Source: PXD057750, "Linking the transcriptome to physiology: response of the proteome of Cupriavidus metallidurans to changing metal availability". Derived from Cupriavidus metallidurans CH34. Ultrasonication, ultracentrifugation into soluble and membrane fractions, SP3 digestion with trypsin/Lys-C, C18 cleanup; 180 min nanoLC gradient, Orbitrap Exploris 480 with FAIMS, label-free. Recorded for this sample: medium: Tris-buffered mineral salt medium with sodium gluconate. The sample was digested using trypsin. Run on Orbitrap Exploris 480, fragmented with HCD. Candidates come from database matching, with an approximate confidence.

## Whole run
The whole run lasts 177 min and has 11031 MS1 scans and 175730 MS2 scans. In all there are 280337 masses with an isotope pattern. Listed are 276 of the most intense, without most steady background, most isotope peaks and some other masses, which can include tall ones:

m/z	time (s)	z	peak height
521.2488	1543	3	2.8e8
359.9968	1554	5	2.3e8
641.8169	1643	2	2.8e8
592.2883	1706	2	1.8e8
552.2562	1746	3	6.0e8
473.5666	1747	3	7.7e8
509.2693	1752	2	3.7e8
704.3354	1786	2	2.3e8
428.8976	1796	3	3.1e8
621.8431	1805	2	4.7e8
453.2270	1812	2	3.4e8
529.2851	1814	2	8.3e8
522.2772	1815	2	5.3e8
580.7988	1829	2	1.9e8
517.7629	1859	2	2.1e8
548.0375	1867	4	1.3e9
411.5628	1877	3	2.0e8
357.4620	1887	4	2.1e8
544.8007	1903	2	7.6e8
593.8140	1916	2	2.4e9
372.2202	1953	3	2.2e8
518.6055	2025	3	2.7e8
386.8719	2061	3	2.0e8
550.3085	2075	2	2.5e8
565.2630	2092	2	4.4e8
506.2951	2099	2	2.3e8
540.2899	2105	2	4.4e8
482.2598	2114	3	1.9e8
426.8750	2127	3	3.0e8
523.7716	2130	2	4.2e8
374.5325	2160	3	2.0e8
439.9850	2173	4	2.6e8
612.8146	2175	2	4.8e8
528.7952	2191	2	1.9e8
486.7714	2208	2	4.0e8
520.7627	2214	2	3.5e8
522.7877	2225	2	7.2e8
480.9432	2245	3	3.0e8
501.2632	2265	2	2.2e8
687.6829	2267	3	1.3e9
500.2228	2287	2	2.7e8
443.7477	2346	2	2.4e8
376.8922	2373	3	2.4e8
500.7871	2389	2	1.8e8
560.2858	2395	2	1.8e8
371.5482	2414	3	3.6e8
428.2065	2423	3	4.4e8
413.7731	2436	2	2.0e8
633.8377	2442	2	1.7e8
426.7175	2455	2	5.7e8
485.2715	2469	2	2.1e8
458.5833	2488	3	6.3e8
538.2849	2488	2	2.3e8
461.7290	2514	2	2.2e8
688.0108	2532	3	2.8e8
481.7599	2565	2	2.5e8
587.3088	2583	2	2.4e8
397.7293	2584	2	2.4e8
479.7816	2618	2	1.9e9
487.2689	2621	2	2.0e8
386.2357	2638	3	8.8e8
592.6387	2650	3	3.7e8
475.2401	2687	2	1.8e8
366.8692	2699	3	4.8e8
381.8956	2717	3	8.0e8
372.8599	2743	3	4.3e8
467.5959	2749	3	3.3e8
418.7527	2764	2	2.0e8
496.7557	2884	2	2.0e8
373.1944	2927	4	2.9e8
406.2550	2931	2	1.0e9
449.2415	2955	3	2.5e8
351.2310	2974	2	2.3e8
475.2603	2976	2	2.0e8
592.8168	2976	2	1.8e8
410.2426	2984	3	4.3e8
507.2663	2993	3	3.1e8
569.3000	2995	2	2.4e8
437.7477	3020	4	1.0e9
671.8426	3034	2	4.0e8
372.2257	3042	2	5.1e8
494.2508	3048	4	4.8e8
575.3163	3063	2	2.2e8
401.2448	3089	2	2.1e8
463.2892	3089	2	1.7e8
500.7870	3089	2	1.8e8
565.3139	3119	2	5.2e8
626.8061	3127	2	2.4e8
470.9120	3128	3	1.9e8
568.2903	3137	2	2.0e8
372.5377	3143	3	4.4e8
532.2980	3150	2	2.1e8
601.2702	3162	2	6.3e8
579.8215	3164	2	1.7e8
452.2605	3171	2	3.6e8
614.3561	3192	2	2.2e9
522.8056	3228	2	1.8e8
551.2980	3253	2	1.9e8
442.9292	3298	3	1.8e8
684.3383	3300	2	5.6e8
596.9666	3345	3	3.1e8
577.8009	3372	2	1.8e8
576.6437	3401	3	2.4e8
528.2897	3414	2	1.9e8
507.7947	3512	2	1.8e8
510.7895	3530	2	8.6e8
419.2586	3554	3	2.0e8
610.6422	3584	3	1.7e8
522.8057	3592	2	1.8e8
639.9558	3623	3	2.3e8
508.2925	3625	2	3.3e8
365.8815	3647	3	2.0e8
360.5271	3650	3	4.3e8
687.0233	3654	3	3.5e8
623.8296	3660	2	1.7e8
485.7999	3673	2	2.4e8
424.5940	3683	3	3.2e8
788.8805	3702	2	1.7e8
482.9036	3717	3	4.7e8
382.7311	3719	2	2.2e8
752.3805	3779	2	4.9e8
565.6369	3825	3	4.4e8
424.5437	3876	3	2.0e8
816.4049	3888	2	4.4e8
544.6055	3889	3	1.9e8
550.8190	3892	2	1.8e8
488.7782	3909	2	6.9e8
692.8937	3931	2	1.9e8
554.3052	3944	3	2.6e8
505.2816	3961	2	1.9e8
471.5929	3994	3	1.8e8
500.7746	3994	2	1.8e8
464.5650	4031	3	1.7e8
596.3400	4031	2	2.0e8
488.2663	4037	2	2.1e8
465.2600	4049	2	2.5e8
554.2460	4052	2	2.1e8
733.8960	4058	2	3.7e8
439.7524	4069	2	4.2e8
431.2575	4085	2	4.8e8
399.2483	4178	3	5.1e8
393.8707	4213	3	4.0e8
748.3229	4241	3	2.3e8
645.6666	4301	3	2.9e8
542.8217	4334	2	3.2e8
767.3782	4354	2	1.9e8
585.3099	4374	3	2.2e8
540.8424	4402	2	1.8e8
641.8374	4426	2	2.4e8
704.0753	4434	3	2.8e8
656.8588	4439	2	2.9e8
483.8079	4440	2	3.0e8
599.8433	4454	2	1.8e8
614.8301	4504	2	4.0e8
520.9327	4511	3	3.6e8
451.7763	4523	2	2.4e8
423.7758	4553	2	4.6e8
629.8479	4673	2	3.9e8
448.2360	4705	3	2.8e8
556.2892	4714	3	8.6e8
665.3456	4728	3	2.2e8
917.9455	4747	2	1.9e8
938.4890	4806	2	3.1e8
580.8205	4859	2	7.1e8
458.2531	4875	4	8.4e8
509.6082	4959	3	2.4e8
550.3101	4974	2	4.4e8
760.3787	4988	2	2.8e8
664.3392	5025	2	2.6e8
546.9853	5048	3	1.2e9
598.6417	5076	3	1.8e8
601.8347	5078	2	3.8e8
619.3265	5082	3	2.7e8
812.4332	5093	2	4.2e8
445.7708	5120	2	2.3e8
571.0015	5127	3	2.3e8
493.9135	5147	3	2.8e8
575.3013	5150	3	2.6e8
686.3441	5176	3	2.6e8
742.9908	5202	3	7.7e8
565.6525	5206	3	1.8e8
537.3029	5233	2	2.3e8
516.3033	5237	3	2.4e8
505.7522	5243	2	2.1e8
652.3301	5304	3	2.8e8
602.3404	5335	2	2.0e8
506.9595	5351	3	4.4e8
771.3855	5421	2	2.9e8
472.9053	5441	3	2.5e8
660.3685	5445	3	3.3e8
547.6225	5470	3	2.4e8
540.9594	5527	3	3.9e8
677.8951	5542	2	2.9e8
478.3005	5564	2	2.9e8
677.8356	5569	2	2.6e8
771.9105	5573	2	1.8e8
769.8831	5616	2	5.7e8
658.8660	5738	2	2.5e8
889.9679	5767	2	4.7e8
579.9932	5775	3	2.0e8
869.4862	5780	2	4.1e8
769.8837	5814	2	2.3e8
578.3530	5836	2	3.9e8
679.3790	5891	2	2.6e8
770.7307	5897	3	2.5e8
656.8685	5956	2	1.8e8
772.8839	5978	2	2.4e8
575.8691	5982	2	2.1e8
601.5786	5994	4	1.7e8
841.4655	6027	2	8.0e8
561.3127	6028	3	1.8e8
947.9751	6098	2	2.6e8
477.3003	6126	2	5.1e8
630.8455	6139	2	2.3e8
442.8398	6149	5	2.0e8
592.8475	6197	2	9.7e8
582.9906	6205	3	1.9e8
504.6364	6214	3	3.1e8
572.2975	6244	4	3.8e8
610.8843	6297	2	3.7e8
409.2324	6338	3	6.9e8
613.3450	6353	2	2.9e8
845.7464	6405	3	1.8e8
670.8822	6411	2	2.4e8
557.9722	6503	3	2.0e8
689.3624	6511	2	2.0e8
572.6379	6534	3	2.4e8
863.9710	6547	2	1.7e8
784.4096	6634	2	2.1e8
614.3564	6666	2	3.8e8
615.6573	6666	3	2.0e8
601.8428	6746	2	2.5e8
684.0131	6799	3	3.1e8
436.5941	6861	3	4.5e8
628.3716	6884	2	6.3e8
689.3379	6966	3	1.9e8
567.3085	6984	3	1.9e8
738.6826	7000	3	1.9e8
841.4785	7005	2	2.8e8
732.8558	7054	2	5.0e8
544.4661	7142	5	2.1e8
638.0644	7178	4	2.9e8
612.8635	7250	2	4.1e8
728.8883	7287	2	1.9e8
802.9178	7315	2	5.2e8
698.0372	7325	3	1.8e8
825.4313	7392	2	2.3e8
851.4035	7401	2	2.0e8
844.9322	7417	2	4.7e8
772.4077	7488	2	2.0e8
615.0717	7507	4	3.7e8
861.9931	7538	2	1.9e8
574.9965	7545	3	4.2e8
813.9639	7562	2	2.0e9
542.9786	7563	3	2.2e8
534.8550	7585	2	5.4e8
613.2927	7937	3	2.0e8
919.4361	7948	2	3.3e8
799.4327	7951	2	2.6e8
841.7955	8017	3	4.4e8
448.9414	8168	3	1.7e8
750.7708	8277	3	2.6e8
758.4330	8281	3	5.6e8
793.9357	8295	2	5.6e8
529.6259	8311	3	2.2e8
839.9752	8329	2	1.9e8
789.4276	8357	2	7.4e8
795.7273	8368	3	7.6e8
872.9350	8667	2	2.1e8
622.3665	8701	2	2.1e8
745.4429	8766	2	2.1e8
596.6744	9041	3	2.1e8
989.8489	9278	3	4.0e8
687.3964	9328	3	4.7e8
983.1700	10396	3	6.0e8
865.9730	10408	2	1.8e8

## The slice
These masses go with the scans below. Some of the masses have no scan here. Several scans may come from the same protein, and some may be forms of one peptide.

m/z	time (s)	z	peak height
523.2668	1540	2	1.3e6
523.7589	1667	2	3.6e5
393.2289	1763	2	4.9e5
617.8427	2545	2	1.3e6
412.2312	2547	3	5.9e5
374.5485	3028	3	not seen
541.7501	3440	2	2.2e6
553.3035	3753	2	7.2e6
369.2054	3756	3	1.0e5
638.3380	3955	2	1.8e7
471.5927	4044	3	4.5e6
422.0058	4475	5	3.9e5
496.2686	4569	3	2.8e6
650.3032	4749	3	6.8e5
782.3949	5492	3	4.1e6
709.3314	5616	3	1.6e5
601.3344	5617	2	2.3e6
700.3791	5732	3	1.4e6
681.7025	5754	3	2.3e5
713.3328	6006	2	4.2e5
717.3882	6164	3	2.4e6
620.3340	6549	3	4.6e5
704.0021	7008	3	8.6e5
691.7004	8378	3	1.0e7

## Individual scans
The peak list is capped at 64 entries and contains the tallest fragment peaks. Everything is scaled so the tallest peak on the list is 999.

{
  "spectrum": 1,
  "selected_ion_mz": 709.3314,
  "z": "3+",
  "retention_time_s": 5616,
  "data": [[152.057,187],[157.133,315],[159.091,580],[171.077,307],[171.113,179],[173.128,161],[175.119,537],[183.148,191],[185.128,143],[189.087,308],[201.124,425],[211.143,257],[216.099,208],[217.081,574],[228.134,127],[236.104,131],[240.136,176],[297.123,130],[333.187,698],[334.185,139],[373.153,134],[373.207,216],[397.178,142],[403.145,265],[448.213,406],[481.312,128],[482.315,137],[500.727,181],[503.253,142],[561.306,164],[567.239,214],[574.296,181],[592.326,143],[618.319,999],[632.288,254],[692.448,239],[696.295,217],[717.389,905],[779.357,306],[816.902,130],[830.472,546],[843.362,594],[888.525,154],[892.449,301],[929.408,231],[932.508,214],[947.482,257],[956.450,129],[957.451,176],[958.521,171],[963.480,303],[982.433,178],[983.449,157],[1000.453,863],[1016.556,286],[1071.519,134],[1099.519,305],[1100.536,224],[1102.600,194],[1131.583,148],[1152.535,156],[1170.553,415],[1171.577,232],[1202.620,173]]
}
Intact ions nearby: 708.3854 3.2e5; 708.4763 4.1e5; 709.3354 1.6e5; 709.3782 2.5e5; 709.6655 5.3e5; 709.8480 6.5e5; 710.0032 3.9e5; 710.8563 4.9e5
Peptide call: EVWNRDEAVALFESM[+15.9949]GEK [probable]
Peak labels: imm. W = 159.09 | a2+ = 201.12 | b8++ = 500.73 | y5+ = 567.24 | y6-CH4SO+ = 632.29 | y6+ = 696.30 | y7-CH4SO+ = 779.36 | y7+ = 843.36 | y8-CH4SO+ = 892.45 | b7+ = 929.41 | y8+ = 956.45 | y9-CH4SO+ = 963.48 | b8-H2O+ = 982.43 | b8+ = 1000.45 | a9+ = 1071.52 | b9+ = 1099.52 | b10-H2O+ = 1152.54 | b10+ = 1170.55

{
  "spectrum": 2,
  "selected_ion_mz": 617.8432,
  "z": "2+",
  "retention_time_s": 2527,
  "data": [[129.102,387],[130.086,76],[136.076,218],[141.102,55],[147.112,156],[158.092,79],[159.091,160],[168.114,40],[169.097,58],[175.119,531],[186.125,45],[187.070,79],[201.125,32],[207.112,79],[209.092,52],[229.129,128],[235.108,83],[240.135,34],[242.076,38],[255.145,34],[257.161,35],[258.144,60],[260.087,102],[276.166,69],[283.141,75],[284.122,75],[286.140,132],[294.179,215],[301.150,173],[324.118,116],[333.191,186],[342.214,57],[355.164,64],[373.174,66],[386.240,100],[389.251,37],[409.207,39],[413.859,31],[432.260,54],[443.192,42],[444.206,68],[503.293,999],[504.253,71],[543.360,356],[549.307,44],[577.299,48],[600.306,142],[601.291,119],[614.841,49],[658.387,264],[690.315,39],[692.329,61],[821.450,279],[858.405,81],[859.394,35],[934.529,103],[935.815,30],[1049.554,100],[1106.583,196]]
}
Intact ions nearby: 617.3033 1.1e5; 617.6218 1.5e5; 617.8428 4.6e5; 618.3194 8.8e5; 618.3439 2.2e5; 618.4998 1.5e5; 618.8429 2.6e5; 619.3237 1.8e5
Peptide call: KGDIYN[+0.9840]AVVVR [secure]
Peak labels: imm. Y = 136.08 | y1-NH3+ = 158.09 | b2-H2O+ = 168.11 | b2-NH3+ = 169.10 | y1+ = 175.12 | b2+ = 186.13 | y2-NH3+ = 257.16 | b3-H2O+ = 283.14 | b3-NH3+ = 284.12 | internal-GDI = 286.14 | b3+ = 301.15 | y5+ = 543.36 | b5+ = 577.30 | y6+ = 658.39 | b6+ = 692.33 | y7+ = 821.45 | y8+ = 934.53 | y9+ = 1049.55 | y10+ = 1106.58

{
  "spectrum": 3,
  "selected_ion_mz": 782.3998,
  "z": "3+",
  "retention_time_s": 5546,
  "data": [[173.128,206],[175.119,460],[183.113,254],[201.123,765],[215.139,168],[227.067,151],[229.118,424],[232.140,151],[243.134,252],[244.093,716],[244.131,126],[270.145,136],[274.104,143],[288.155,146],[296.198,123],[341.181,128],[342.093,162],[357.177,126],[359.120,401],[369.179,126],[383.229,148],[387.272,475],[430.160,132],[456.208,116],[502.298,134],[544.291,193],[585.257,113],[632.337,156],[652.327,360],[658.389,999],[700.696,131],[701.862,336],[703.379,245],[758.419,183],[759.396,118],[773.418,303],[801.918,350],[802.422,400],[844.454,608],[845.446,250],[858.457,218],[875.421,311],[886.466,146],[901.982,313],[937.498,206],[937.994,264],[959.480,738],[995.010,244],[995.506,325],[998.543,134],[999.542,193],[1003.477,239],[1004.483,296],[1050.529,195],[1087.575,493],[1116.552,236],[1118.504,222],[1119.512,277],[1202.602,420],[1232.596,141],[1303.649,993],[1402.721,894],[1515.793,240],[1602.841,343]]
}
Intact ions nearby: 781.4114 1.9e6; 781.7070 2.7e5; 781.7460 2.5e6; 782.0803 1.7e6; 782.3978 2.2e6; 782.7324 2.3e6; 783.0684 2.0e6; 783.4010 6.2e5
Peptide call: IDQDASLSIVTDKDADGVDVIR [secure]
Peak labels: y1+ = 175.12 | a2+ = 201.12 | b2+ = 229.12 | internal-DQ = 244.09 | internal-DK = 244.13 | internal-SLS-H2O = 270.15 | internal-DAS = 274.10 | internal-SLS = 288.16 | b3+ = 357.18 | internal-DQD = 359.12 | y3+ = 387.27 | internal-DQDA = 430.16 | y4+ = 502.30 | y10++ = 544.29 | y12++ = 652.33 | y6+ = 658.39 | y13++ = 701.86 | y7+ = 773.42 | y15++ = 801.92 | y15++ isotope = 802.42 | y8+ = 844.45 | y16++ = 858.46 | y17++ = 901.98 | y18++ = 937.50 | y18++ isotope = 937.99 | y9+ = 959.48 | y19++ = 995.01 | y19++ isotope = 995.51 | y20-NH3++ = 1050.53 | y10+ = 1087.58 | y21++ = 1116.55 | y11+ = 1202.60 | y12+ = 1303.65 | y13+ = 1402.72 | y14+ = 1515.79 | y15+ = 1602.84
Likely also present: IEIGKENTIIIDGAGDASAIEGR, 3+, precursor 781.41. Ions: y2+ = 232.14 | b2+ = 243.13 | y6+ = 632.34 | y7+ = 703.38 | y9+ = 875.42 | y11+ = 1003.48 | y12+ = 1118.50

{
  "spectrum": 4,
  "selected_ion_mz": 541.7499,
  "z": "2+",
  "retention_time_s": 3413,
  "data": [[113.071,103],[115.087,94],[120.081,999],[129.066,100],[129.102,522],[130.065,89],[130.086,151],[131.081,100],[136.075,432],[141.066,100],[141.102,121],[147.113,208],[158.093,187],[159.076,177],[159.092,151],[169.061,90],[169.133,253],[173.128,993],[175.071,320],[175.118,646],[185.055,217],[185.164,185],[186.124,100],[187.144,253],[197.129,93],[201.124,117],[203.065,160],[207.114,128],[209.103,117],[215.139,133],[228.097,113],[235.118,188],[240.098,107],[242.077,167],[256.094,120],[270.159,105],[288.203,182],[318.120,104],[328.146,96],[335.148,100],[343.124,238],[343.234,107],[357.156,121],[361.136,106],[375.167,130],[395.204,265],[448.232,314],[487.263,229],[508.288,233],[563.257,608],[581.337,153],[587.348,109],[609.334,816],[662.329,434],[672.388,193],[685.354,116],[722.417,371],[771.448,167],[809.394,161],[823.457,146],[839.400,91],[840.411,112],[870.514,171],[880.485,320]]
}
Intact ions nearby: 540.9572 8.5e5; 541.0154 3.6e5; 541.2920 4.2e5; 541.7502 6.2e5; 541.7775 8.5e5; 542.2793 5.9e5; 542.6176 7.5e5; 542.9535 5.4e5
Peptide call: EGSFVDLC[+57.0215]R [secure]
Peak labels: imm. F = 120.08 | y1-NH3+ = 158.09 | a2+ = 159.08 | b2-H2O+ = 169.06 | y1+ = 175.12 | b3-H2O+ = 256.09 | y2-NH3+ = 318.12 | y2+ = 335.15 | y3+ = 448.23 | y4+ = 563.26 | y5+ = 662.33 | y6+ = 809.39
Likely also present: DSGTITLGYR, 2+, precursor 541.78. Ions: b2+ = 203.07 | b4+ = 361.14 | y3+ = 395.20 | y4+ = 508.29 | y5+ = 609.33 | y6+ = 722.42 | y8+ = 880.49

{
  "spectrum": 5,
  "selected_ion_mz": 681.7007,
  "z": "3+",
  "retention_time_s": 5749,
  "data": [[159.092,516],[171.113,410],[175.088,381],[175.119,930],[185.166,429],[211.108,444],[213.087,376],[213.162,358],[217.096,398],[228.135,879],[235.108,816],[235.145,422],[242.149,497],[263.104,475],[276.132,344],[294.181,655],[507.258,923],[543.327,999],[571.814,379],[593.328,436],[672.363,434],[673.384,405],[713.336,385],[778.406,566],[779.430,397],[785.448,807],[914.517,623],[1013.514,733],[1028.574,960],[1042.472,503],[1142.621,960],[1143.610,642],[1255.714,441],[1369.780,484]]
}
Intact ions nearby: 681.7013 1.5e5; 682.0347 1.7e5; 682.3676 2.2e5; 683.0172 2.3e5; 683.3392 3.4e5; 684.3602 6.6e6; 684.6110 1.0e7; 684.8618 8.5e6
Peptide call: FDGNAAVLLNN[+0.9840]KLEPIGTR [favoured] / FDGNAAVLLN[+0.9840]NKLEPIGTR [outside chance]
Peak labels under the best match: y1+ = 175.12 | a2+ = 235.11 | internal-AAV = 242.15 | b2+ = 263.10 | y5+ = 543.33 | y10++ = 571.81 | y6+ = 672.36 | y7+ = 785.45 | y9+ = 1028.57 | y10+ = 1142.62 | y11+ = 1255.71

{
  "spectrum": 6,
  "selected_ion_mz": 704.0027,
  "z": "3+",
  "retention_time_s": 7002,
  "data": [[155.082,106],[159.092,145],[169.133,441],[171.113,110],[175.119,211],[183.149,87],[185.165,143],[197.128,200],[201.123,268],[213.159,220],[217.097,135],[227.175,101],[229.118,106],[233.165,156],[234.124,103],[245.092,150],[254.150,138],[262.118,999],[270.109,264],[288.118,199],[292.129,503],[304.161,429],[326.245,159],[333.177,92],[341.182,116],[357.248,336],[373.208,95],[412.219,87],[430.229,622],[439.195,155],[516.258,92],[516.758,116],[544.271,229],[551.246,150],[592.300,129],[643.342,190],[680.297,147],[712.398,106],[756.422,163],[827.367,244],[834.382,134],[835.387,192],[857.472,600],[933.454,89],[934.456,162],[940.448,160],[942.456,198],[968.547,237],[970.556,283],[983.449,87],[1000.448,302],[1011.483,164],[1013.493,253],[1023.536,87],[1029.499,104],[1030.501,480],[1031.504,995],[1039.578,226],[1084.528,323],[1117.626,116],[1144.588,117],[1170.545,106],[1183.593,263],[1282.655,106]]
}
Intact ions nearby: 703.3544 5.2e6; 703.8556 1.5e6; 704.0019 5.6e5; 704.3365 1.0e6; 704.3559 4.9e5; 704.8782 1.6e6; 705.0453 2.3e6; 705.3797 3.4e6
Compared with scan 1, this peptide measures about 15.99 Da lighter. Shared peaks include scan 1's b8+ and b10+. Moved by the same mass: scan 1's y5+ to 551.25, y6+ to 680.30, y7+ to 827.37, y8+ to 940.45.
Peptide call: EVWNRDEAVALFESMGEK [probable]
Peak labels: imm. W = 159.09 | a2+ = 201.12 | b2+ = 229.12 | y3+ = 333.18 | y5+ = 551.25 | y6+ = 680.30 | y7+ = 827.37 | y8+ = 940.45 | b8+ = 1000.45 | y9+ = 1011.48 | b10+ = 1170.55
Likely also present: DGPVAYFSTLPIK, 2+, precursor 704.38. Ions: b3+ = 270.11 | y3+ = 357.25 | y8+ = 968.55 | y9+ = 1039.58

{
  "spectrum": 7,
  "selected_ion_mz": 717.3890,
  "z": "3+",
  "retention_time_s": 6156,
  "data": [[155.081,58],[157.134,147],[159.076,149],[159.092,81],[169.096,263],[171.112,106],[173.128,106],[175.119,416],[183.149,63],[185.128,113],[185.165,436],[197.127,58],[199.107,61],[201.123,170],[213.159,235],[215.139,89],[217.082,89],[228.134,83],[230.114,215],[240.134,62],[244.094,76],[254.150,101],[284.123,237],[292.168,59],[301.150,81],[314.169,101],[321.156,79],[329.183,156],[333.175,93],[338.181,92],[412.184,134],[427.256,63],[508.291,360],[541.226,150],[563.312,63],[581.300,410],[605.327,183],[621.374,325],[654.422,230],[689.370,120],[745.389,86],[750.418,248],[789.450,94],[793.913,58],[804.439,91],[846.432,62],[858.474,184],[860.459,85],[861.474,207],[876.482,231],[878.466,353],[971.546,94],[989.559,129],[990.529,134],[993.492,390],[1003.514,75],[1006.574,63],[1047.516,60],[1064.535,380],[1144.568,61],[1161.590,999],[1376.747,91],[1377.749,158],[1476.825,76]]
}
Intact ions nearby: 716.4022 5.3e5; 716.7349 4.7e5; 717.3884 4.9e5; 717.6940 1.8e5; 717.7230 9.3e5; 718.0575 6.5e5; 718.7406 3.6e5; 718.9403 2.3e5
Peptide call: YKAEIIASIPADQEIGLYR [secure]
Peak labels: internal-IA-CO = 157.13 | internal-AS = 159.08 | internal-PA = 169.10 | internal-IG = 171.11 | internal-SI-CO = 173.13 | y1+ = 175.12 | internal-IA = 185.13 | internal-SI = 201.12 | internal-DQ = 244.09 | internal-PAD = 284.12 | b2+ = 292.17 | internal-AEI = 314.17 | y2-NH3+ = 321.16 | internal-KAE = 329.18 | y2+ = 338.18 | internal-PADQ = 412.18 | internal-AEII = 427.26 | y4+ = 508.29 | internal-PADQE = 541.23 | y10++ = 581.30 | b5+ = 605.33 | y5+ = 621.37 | y6+ = 750.42 | b7+ = 789.45 | b8-H2O+ = 858.47 | y7-H2O+ = 860.46 | b8+ = 876.48 | y7+ = 878.47 | b9-H2O+ = 971.55 | b9+ = 989.56 | y8+ = 993.49 | y9-NH3+ = 1047.52 | y9+ = 1064.54 | y10-NH3+ = 1144.57 | y10+ = 1161.59

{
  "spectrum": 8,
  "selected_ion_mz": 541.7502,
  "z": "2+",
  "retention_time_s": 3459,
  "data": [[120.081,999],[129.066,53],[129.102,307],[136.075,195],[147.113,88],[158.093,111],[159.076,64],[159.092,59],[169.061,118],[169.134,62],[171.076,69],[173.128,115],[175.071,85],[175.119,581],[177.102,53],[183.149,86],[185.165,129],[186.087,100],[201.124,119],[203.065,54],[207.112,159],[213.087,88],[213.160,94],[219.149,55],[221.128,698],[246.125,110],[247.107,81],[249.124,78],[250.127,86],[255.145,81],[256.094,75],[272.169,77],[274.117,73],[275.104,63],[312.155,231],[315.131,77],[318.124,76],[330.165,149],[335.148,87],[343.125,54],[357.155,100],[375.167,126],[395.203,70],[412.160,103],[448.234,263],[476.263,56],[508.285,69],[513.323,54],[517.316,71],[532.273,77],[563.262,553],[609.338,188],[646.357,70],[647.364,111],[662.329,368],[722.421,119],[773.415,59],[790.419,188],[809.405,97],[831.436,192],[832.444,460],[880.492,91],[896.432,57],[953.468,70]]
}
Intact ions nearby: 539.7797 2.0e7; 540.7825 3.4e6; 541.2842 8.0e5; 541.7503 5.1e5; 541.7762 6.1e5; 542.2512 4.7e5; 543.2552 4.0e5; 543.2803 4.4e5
Same precursor as scan 4. Recurring here: that scan's y1+, y2+, y3+, y4+, y5+ and y6+.
Peptide call: EGSFVDLC[+57.0215]R [secure]
Peak labels: imm. F = 120.08 | y1-NH3+ = 158.09 | a2+ = 159.08 | b2-H2O+ = 169.06 | y1+ = 175.12 | b3-H2O+ = 256.09 | y2-NH3+ = 318.12 | y2+ = 335.15 | y3+ = 448.23 | y4+ = 563.26 | y5+ = 662.33 | y6+ = 809.41 | y7+ = 896.43 | y8+ = 953.47

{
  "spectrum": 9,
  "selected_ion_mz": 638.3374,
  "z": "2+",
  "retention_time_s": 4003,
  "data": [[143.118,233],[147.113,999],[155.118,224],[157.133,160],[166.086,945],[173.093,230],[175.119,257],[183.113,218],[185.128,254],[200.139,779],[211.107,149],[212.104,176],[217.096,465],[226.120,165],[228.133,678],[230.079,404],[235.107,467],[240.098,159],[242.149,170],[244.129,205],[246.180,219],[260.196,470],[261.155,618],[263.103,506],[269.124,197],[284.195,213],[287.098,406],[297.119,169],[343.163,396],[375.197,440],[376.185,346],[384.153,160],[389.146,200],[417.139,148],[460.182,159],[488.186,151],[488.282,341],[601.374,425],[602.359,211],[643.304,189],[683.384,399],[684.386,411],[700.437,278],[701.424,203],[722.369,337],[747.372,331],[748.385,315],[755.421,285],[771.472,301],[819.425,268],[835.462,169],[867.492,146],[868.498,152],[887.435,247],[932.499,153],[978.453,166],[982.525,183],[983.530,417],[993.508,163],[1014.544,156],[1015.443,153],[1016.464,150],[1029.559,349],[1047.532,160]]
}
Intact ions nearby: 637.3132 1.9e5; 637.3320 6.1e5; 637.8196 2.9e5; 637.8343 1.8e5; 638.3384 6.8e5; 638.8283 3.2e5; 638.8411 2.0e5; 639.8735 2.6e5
Peptide call: FDGNAAVLLNNK [secure]
Peak labels: y1+ = 147.11 | a2+ = 235.11 | internal-AAV = 242.15 | y2-NH3+ = 244.13 | y2+ = 261.16 | b2+ = 263.10 | internal-AVL = 284.20 | internal-DGN = 287.10 | y3+ = 375.20 | b4-NH3+ = 417.14 | y4+ = 488.28 | y6+ = 700.44 | y7+ = 771.47

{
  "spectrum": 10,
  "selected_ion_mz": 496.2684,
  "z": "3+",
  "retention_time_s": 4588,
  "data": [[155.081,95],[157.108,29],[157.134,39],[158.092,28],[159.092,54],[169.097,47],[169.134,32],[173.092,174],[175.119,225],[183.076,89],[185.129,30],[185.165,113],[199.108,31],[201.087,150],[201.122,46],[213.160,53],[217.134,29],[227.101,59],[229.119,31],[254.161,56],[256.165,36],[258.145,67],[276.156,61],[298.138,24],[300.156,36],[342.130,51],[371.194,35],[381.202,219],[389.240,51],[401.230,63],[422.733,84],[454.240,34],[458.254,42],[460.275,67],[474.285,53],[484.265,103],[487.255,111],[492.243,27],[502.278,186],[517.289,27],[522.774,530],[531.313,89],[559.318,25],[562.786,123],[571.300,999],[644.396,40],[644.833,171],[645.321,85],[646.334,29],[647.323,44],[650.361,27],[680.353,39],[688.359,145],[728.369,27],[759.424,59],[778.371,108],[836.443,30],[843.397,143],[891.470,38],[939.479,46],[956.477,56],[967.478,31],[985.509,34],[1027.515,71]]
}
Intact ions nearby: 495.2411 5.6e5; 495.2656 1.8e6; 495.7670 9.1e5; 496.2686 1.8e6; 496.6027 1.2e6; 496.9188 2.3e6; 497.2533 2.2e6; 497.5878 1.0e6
Peptide call: RPFTPEDLAAIEK [secure]
Peak labels: b3++ = 201.12 | b2+ = 254.16 | internal-LAA = 256.17 | y2-H2O+ = 258.15 | y2+ = 276.16 | internal-DLA = 300.16 | internal-PED = 342.13 | internal-DLAA = 371.19 | y3+ = 389.24 | b3+ = 401.23 | y4+ = 460.28 | a4+ = 474.29 | b4-H2O+ = 484.27 | b4+ = 502.28 | y5+ = 531.31 | y6+ = 644.40 | b6+ = 728.37 | y7+ = 759.42 | b7+ = 843.40 | b8+ = 956.48 | y9+ = 985.51 | b9+ = 1027.52

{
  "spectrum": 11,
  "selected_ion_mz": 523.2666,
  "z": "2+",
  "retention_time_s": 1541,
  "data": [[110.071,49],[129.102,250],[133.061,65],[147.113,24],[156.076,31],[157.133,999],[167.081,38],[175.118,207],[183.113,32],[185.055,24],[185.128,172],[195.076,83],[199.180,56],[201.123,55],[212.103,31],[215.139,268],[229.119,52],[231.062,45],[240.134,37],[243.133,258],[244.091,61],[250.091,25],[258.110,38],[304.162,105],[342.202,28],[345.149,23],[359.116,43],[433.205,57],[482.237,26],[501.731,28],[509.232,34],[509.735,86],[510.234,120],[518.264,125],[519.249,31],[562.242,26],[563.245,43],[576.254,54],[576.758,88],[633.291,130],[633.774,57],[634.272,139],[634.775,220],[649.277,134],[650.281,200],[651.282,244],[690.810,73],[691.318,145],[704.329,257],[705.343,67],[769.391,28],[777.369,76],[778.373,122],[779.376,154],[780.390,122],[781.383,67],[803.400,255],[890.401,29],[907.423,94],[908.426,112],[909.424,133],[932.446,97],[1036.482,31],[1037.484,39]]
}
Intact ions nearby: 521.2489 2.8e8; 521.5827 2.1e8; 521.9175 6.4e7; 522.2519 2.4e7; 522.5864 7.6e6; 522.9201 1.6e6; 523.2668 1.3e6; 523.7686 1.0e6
Peptide call: LEVADNTGAR [secure]
Peak labels: y1+ = 175.12 | a2+ = 215.14 | b2+ = 243.13 | b3+ = 342.20 | y5+ = 518.26 | y6+ = 633.29 | y7+ = 704.33 | y8+ = 803.40 | y9+ = 932.45

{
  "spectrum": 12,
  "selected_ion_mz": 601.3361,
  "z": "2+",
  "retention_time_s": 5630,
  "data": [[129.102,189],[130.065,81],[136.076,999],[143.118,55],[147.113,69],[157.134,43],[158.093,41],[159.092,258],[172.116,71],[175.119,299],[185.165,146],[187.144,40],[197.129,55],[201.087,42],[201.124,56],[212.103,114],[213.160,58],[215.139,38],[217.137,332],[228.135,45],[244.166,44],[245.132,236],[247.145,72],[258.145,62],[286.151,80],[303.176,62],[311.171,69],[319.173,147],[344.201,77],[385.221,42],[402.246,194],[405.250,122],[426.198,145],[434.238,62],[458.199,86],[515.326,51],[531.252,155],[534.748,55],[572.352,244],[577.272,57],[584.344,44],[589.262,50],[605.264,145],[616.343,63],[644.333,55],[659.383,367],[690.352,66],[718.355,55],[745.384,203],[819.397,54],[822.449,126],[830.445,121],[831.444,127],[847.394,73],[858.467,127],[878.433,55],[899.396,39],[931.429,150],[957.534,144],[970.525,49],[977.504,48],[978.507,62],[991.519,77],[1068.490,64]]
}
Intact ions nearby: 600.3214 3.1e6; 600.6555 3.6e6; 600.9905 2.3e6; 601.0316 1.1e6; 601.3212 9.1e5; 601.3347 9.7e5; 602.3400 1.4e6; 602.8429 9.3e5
Peptide call: MIVITLPDGSR [secure]
Peak labels: y1-NH3+ = 158.09 | y1+ = 175.12 | a2+ = 217.14 | b2+ = 245.13 | y3+ = 319.17 | b3+ = 344.20 | y5+ = 531.25 | y6+ = 644.33 | y7+ = 745.38 | y8+ = 858.47 | y9+ = 957.53

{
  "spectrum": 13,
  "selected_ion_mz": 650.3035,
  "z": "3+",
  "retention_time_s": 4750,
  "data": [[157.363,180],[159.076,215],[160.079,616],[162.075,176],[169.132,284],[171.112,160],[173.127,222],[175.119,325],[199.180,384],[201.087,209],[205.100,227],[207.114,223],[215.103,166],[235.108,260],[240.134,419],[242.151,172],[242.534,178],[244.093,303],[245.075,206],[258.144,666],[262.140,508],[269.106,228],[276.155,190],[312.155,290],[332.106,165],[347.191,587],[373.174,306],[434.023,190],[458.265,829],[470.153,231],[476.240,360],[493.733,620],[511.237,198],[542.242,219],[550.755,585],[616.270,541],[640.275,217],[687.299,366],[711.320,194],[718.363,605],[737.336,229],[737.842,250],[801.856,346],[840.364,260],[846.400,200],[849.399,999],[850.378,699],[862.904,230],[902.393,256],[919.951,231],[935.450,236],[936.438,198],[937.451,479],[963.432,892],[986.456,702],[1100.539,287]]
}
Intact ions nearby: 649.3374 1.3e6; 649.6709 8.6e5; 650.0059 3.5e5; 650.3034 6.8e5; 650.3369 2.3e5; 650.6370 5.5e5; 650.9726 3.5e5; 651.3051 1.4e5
Peptide call: KEDQDAYLHMLEEAEK [secure]
Peak labels: internal-EA = 201.09 | internal-AY-CO = 207.11 | internal-AY = 235.11 | b2-H2O+ = 240.13 | internal-DQ = 244.09 | internal-ED = 245.08 | b2+ = 258.14 | internal-HM = 269.11 | y2+ = 276.16 | y3+ = 347.19 | b3+ = 373.17 | y4+ = 476.24 | y8++ = 493.73 | b9-NH3++ = 542.24 | b9++ = 550.76 | b10++ = 616.27 | b6+ = 687.30 | y6+ = 718.36 | b12++ = 737.34 | b12++ isotope = 737.84 | b13++ = 801.86 | y7+ = 849.40 | y15-NH3++ = 902.39 | a8+ = 935.45 | b8+ = 963.43 | y8+ = 986.46

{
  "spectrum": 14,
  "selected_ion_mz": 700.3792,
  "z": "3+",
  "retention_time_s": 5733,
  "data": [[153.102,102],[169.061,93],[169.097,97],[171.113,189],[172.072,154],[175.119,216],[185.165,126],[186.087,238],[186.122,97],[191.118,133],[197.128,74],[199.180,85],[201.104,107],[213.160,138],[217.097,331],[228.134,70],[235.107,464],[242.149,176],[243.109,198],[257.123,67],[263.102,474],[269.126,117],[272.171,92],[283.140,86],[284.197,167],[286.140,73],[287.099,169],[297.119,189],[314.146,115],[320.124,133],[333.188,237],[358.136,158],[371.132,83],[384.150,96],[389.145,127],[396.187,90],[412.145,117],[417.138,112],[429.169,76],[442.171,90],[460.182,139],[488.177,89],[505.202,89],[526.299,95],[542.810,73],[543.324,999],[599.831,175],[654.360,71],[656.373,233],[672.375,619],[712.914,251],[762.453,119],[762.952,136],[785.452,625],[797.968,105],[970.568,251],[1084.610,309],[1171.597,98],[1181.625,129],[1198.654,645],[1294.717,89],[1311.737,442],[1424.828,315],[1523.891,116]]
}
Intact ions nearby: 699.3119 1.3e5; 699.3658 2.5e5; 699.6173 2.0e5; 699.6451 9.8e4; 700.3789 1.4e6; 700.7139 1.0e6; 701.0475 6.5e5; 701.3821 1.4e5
Relative to scan 9, the neutral mass is about 823.46 Da heavier. Shared peaks include that scan's b2+. Shifted by that mass: that scan's y1+ to 970.57 (y8+ here), y2+ to 1084.61 (y9+ here), y3+ to 1198.65 (y10+ here), y4+ to 1311.74 (y11+ here), y6+ to 1523.89 (y13+ here).
Peptide call: FDGNAAVLLNNK[+57.0215]LEPIGTR [probable]
Peak labels: internal-AV = 171.11 | internal-GN = 172.07 | y1+ = 175.12 | internal-VL-CO = 185.17 | internal-NA = 186.09 | internal-VL = 213.16 | internal-LN = 228.13 | a2+ = 235.11 | internal-AAV = 242.15 | internal-GNA = 243.11 | internal-NAA = 257.12 | b2+ = 263.10 | internal-AVL = 284.20 | internal-DGN = 287.10 | internal-GNAA = 314.15 | b3+ = 320.12 | y3+ = 333.19 | internal-DGNA = 358.14 | b4-NH3+ = 417.14 | b5-NH3+ = 488.18 | b5+ = 505.20 | y5-NH3+ = 526.30 | y9++ = 542.81 | y5+ = 543.32 | y10++ = 599.83 | y6-H2O+ = 654.36 | y11++ = 656.37 | y12++ = 712.91 | y13++ = 762.45 | y13++ isotope = 762.95 | y7+ = 785.45 | y14++ = 797.97 | y8+ = 970.57 | y9+ = 1084.61 | y10-NH3+ = 1181.63 | y10+ = 1198.65 | y11-NH3+ = 1294.72 | y11+ = 1311.74 | y12+ = 1424.83 | y13+ = 1523.89

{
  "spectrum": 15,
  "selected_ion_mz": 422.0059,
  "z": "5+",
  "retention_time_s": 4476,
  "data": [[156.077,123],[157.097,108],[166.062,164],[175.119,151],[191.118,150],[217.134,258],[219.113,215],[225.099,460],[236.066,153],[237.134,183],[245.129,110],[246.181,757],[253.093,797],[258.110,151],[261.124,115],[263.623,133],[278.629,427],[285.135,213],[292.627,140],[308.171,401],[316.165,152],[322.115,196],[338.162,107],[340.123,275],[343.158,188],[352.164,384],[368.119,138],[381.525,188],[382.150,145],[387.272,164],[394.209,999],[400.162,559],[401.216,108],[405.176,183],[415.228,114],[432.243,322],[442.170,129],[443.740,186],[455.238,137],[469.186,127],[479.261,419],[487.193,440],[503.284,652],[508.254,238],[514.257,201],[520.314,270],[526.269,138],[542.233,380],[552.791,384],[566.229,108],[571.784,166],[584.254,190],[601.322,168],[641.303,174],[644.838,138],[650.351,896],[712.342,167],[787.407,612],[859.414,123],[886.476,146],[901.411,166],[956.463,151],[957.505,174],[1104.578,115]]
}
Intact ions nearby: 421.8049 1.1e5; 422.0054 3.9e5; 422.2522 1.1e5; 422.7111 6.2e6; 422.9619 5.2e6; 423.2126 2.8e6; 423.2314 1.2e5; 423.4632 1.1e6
Peptide call: unassigned

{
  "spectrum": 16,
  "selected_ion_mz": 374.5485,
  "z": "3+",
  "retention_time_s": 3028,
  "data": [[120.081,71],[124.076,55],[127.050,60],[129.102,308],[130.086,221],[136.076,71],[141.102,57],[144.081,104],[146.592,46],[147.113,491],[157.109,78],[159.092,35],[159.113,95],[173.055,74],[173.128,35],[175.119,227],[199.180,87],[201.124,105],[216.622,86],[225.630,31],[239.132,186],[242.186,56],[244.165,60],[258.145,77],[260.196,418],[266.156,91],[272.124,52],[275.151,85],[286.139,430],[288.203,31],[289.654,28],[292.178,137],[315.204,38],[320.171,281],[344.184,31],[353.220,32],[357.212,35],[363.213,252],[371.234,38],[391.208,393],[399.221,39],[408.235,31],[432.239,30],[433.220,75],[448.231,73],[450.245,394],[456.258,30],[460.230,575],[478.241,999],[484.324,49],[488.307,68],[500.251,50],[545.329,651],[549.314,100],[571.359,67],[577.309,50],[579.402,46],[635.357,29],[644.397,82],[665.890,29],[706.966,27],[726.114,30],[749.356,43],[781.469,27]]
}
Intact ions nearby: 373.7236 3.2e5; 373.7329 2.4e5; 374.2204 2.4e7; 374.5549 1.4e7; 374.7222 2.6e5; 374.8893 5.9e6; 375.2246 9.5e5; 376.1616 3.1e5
Peptide call: RYASVGDIIK [secure]
Peak labels: y1-H2O+ = 129.10 | y1-NH3+ = 130.09 | imm. Y = 136.08 | y1+ = 147.11 | internal-GD = 173.06 | y2-H2O+ = 242.19 | internal-ASV = 258.15 | y2+ = 260.20 | internal-VGD = 272.12 | internal-GDI = 286.14 | a2+ = 292.18 | b2+ = 320.17 | y7-H2O++ = 357.21 | a3+ = 363.21 | b3+ = 391.21 | internal-GDII = 399.22 | a4+ = 450.25 | b4-H2O+ = 460.23 | b4+ = 478.24 | y4+ = 488.31 | y5+ = 545.33 | a5+ = 549.31 | b5+ = 577.31 | y6+ = 644.40 | b7+ = 749.36

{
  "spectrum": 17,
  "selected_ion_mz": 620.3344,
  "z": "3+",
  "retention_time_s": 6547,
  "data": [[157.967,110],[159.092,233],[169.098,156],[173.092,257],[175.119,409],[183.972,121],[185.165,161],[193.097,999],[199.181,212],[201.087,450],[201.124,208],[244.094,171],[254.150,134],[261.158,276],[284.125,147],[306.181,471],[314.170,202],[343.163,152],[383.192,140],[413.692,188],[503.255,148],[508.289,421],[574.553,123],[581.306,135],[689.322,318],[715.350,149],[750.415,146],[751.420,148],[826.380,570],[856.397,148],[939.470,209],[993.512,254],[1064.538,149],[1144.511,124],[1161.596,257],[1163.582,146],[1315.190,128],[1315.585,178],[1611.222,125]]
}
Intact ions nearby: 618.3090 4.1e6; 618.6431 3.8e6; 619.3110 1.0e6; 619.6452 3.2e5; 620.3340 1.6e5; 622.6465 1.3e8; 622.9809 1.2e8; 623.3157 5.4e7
Relative to scan 7, this peptide measures about 291.16 Da lighter. Shared peaks include scan 7's y1+, y4+, y6+, y9+ and y10+. Moved by the same mass: that scan's b5+ to 314.17 (b3+ here).
Peptide call: AEIIASIPADQEIGLYR [secure]
Peak labels: a2+ = 173.09 | y1+ = 175.12 | b2+ = 201.09 | internal-PAD = 284.13 | b3+ = 314.17 | y4+ = 508.29 | y6+ = 750.42 | y9+ = 1064.54 | y10+ = 1161.60

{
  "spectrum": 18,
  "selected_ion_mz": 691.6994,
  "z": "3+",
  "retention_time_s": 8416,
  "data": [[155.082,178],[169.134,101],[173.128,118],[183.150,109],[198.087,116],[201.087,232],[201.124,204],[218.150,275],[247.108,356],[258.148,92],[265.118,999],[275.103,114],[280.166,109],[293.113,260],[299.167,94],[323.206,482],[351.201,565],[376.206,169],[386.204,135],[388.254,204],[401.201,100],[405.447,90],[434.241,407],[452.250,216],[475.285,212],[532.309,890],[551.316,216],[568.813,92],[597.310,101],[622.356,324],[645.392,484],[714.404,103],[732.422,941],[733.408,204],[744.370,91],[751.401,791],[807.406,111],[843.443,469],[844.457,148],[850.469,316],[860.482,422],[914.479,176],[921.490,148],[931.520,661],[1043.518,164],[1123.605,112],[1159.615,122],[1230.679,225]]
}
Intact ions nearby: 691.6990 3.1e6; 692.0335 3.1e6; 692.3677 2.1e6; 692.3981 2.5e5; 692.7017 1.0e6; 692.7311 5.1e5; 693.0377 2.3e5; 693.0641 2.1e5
Peptide call: EYPGPVTVAEVAQSIGSGLAK [secure]
Peak labels: internal-PG = 155.08 | internal-AE = 201.09 | y2-NH3+ = 201.12 | y2+ = 218.15 | y6-NH3++ = 258.15 | a2+ = 265.12 | b2-H2O+ = 275.10 | b2+ = 293.11 | y7++ = 323.21 | internal-PGPV = 351.20 | internal-VAQS = 386.20 | y4+ = 388.25 | internal-TVAE = 401.20 | internal-PGPVT = 452.25 | y5+ = 475.29 | y6+ = 532.31 | internal-PGPVTV = 551.32 | y7+ = 645.39 | y8-H2O+ = 714.40 | y8+ = 732.42 | b7+ = 744.37 | y9-NH3+ = 843.44 | y9+ = 860.48 | b9+ = 914.48 | y10+ = 931.52 | b10+ = 1043.52 | y12+ = 1159.62 | y13+ = 1230.68

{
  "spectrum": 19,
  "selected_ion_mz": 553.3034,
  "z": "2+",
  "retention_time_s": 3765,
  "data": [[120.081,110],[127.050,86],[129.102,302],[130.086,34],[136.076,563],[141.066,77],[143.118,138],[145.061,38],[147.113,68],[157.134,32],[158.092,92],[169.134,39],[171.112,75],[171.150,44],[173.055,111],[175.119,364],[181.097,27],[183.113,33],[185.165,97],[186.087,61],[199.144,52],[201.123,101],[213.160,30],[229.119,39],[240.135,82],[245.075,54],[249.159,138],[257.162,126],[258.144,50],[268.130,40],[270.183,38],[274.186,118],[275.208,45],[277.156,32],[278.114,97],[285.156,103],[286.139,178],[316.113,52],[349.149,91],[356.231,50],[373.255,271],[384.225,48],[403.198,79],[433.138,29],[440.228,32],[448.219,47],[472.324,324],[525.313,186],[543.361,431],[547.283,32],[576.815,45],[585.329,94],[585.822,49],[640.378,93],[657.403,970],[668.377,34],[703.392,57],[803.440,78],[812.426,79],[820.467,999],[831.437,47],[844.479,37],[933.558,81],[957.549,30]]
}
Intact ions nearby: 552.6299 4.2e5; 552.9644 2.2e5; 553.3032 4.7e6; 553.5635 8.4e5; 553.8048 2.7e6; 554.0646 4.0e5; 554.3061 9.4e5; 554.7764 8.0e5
Peptide call: GDIYNAVVVR [secure]
Peak labels: imm. Y = 136.08 | internal-AV-CO = 143.12 | a2+ = 145.06 | y1-NH3+ = 158.09 | internal-AV = 171.11 | internal-VV-CO = 171.15 | b2+ = 173.06 | y1+ = 175.12 | internal-NA = 186.09 | internal-VV = 199.14 | internal-DI-CO = 201.12 | internal-DI = 229.12 | internal-IY-CO = 249.16 | y2-NH3+ = 257.16 | a3+ = 258.14 | b3-H2O+ = 268.13 | internal-AVV = 270.18 | y2+ = 274.19 | internal-IY = 277.16 | internal-YN = 278.11 | internal-NAV = 285.16 | b3+ = 286.14 | internal-YNA = 349.15 | y3-NH3+ = 356.23 | y3+ = 373.26 | internal-NAVV = 384.23 | internal-YNAV = 448.22 | y4+ = 472.32 | y5+ = 543.36 | y6-NH3+ = 640.38 | y6+ = 657.40 | y7-NH3+ = 803.44 | y7+ = 820.47 | y8+ = 933.56

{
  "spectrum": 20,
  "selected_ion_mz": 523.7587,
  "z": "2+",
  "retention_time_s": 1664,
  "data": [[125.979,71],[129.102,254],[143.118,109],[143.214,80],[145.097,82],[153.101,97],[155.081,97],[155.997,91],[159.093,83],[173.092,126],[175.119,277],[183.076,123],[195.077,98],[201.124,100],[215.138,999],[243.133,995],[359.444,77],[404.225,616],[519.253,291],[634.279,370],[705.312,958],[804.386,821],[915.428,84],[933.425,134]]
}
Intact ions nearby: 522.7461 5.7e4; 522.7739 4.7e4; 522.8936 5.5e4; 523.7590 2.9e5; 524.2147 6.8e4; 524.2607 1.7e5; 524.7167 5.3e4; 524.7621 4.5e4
Relative to scan 11, the neutral mass is about 0.98 Da heavier. Recurring here: scan 11's b2+ and y1+. Moved by the same mass: scan 11's y5+ to 519.25, y6+ to 634.28, y7+ to 705.31, y8+ to 804.39, y9+ to 933.43.
Peptide call: LEVADN[+0.9840]TGAR [secure]
Peak labels: y1+ = 175.12 | a2+ = 215.14 | b2+ = 243.13 | y4+ = 404.23 | y5+ = 519.25 | y6+ = 634.28 | y7+ = 705.31 | y8+ = 804.39 | y9+ = 933.43

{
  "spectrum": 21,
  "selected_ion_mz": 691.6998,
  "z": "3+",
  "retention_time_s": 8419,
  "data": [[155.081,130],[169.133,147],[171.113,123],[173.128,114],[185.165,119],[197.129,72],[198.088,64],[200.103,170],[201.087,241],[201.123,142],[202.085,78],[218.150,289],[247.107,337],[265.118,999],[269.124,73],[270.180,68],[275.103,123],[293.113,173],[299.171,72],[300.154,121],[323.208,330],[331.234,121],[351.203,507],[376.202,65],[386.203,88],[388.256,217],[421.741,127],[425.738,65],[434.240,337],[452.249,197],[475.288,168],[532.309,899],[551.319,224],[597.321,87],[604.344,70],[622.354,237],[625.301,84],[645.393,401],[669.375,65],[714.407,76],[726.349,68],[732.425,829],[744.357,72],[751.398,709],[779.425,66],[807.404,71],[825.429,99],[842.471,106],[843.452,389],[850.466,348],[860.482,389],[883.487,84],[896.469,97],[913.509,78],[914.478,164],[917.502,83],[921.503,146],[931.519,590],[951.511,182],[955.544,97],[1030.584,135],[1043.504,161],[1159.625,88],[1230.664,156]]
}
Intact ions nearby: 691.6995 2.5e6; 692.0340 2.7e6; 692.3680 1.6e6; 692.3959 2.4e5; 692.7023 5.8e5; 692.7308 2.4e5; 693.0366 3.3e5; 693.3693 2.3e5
Same precursor as scan 18 and at about the same time. Recurring here: that scan's y5+, y6+, y7+, y8+, y9+, y10+, y12+ and y13+.
Peptide call: EYPGPVTVAEVAQSIGSGLAK [secure]
Peak labels: internal-PG = 155.08 | internal-PV-CO = 169.13 | internal-VA = 171.11 | internal-PV = 197.13 | internal-AQ = 200.10 | internal-AE = 201.09 | y2-NH3+ = 201.12 | y2+ = 218.15 | a2+ = 265.12 | b2-H2O+ = 275.10 | b2+ = 293.11 | internal-VAQ = 299.17 | internal-VAE = 300.15 | y3+ = 331.23 | internal-PGPV = 351.20 | internal-VAQS = 386.20 | y4+ = 388.26 | y9-H2O++ = 421.74 | internal-PGPVT = 452.25 | y5+ = 475.29 | y6+ = 532.31 | internal-PGPVTV = 551.32 | internal-PVTVAE = 597.32 | b6-H2O+ = 625.30 | y7+ = 645.39 | y8-H2O+ = 714.41 | b7-H2O+ = 726.35 | y8+ = 732.43 | b7+ = 744.36 | y18++ = 842.47 | y9-NH3+ = 843.45 | y9+ = 860.48 | y10-H2O+ = 913.51 | y10+ = 931.52 | y11+ = 1030.58 | b10+ = 1043.50 | y12+ = 1159.63 | y13+ = 1230.66

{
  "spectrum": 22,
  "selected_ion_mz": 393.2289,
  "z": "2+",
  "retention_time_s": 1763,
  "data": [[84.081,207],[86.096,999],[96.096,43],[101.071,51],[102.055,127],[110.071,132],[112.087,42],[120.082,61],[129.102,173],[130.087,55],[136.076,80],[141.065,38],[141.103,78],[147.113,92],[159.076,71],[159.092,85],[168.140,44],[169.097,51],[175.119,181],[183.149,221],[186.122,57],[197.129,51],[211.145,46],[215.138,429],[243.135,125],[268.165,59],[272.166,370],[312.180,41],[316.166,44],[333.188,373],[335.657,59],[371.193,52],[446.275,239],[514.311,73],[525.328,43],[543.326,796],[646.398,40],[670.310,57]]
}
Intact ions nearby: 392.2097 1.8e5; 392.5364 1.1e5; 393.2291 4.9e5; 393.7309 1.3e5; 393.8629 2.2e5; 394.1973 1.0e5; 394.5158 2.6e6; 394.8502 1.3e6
Relative to scan 14, the neutral mass is about 1313.67 Da lighter. Shared peaks include that scan's y1+, y3+ and y5+.
Peptide call: LEPIGTR [favoured]
Peak labels: imm. L/I = 86.10 | imm. E = 102.06 | imm. R-NH3 = 112.09 | internal-GT-H2O = 141.07 | internal-GT = 159.08 | y1+ = 175.12 | internal-PI-CO = 183.15 | internal-PI = 211.15 | a2+ = 215.14 | b2+ = 243.14 | internal-PIG = 268.17 | y5++ = 272.17 | y3-NH3+ = 316.17 | y3+ = 333.19 | y4+ = 446.28 | y5+ = 543.33

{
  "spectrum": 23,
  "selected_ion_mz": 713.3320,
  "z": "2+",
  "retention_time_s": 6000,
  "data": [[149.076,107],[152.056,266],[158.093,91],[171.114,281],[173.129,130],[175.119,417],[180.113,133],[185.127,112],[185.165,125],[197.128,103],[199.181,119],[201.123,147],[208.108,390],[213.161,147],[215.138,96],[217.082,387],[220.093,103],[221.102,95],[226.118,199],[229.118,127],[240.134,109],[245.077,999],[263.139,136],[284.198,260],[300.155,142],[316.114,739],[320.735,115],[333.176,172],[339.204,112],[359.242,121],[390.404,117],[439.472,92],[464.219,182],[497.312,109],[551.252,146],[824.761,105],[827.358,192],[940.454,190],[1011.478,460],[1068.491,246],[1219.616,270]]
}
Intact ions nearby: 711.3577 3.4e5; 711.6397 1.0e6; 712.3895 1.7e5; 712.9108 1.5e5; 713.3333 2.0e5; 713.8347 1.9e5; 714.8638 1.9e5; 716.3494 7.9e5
Compared with scan 6, the neutral mass is about 684.34 Da lighter. The peaks in common include scan 6's y3+, y5+, y7+, y8+ and y9+. Moved by the same mass: that scan's b8+ to 316.11 (b3+ here).
Peptide call: DEAVALFESMGEK [secure]
Peak labels: internal-AV = 171.11 | internal-AL = 185.13 | a2+ = 217.08 | b2+ = 245.08 | internal-VAL = 284.20 | internal-EAV = 300.16 | b3+ = 316.11 | y3+ = 333.18 | y4+ = 464.22 | y5+ = 551.25 | y7+ = 827.36 | y8+ = 940.45 | y9+ = 1011.48

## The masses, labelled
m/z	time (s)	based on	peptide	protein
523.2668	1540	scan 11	LEVADNTGAR	rplN
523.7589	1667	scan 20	LEVADN[+0.9840]TGAR	rplN
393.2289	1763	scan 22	LEPIGTR (uncertain)	rplN, if the peptide is right
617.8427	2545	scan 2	KGDIYN[+0.9840]AVVVR	rplN
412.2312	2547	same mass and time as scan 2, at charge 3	KGDIYN[+0.9840]AVVVR	rplN
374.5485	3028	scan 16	RYASVGDIIK	rplN
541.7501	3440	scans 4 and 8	EGSFVDLC[+57.0215]R	thrS
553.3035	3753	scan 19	GDIYNAVVVR	rplN
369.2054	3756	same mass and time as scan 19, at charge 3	GDIYNAVVVR	rplN
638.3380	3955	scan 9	FDGNAAVLLNNK	rplN
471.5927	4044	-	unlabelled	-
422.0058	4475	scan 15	unlabelled	-
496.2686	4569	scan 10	RPFTPEDLAAIEK	thrS
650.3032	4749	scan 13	KEDQDAYLHMLEEAEK	thrS
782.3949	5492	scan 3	IDQDASLSIVTDKDADGVDVIR	thrS
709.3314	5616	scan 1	EVWNRDEAVALFESM[+15.9949]GEK	thrS
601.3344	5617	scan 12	MIVITLPDGSR	thrS
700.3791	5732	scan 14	FDGNAAVLLNNK[+57.0215]LEPIGTR	rplN
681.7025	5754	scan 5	FDGNAAVLLNN[+0.9840]KLEPIGTR (site uncertain)	rplN
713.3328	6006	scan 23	DEAVALFESMGEK	thrS
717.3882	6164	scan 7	YKAEIIASIPADQEIGLYR	thrS
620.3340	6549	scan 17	AEIIASIPADQEIGLYR	thrS
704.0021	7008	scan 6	EVWNRDEAVALFESMGEK	thrS
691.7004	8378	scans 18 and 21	EYPGPVTVAEVAQSIGSGLAK	thrS

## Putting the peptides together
- Scans 1, 3, 4, 6, 7, 8, 10, 12, 13, 17, 18, 21 and 23: 10 peptides of Threonine--tRNA ligase (thrS, Q1LP80). These scans cover residues 29-39, 41-61, 79-100, 138-150, 165-210 and 253-268 of its 663 residues.
- Scans 2, 5, 9, 11, 14, 16, 19 and 20: 6 peptides of Large ribosomal subunit protein uL14 (rplN, Q1LI47). These scans cover residues 8-17, 31-40, 54-64 and 79-97 of its 122 residues. Scan 22 may belong here too.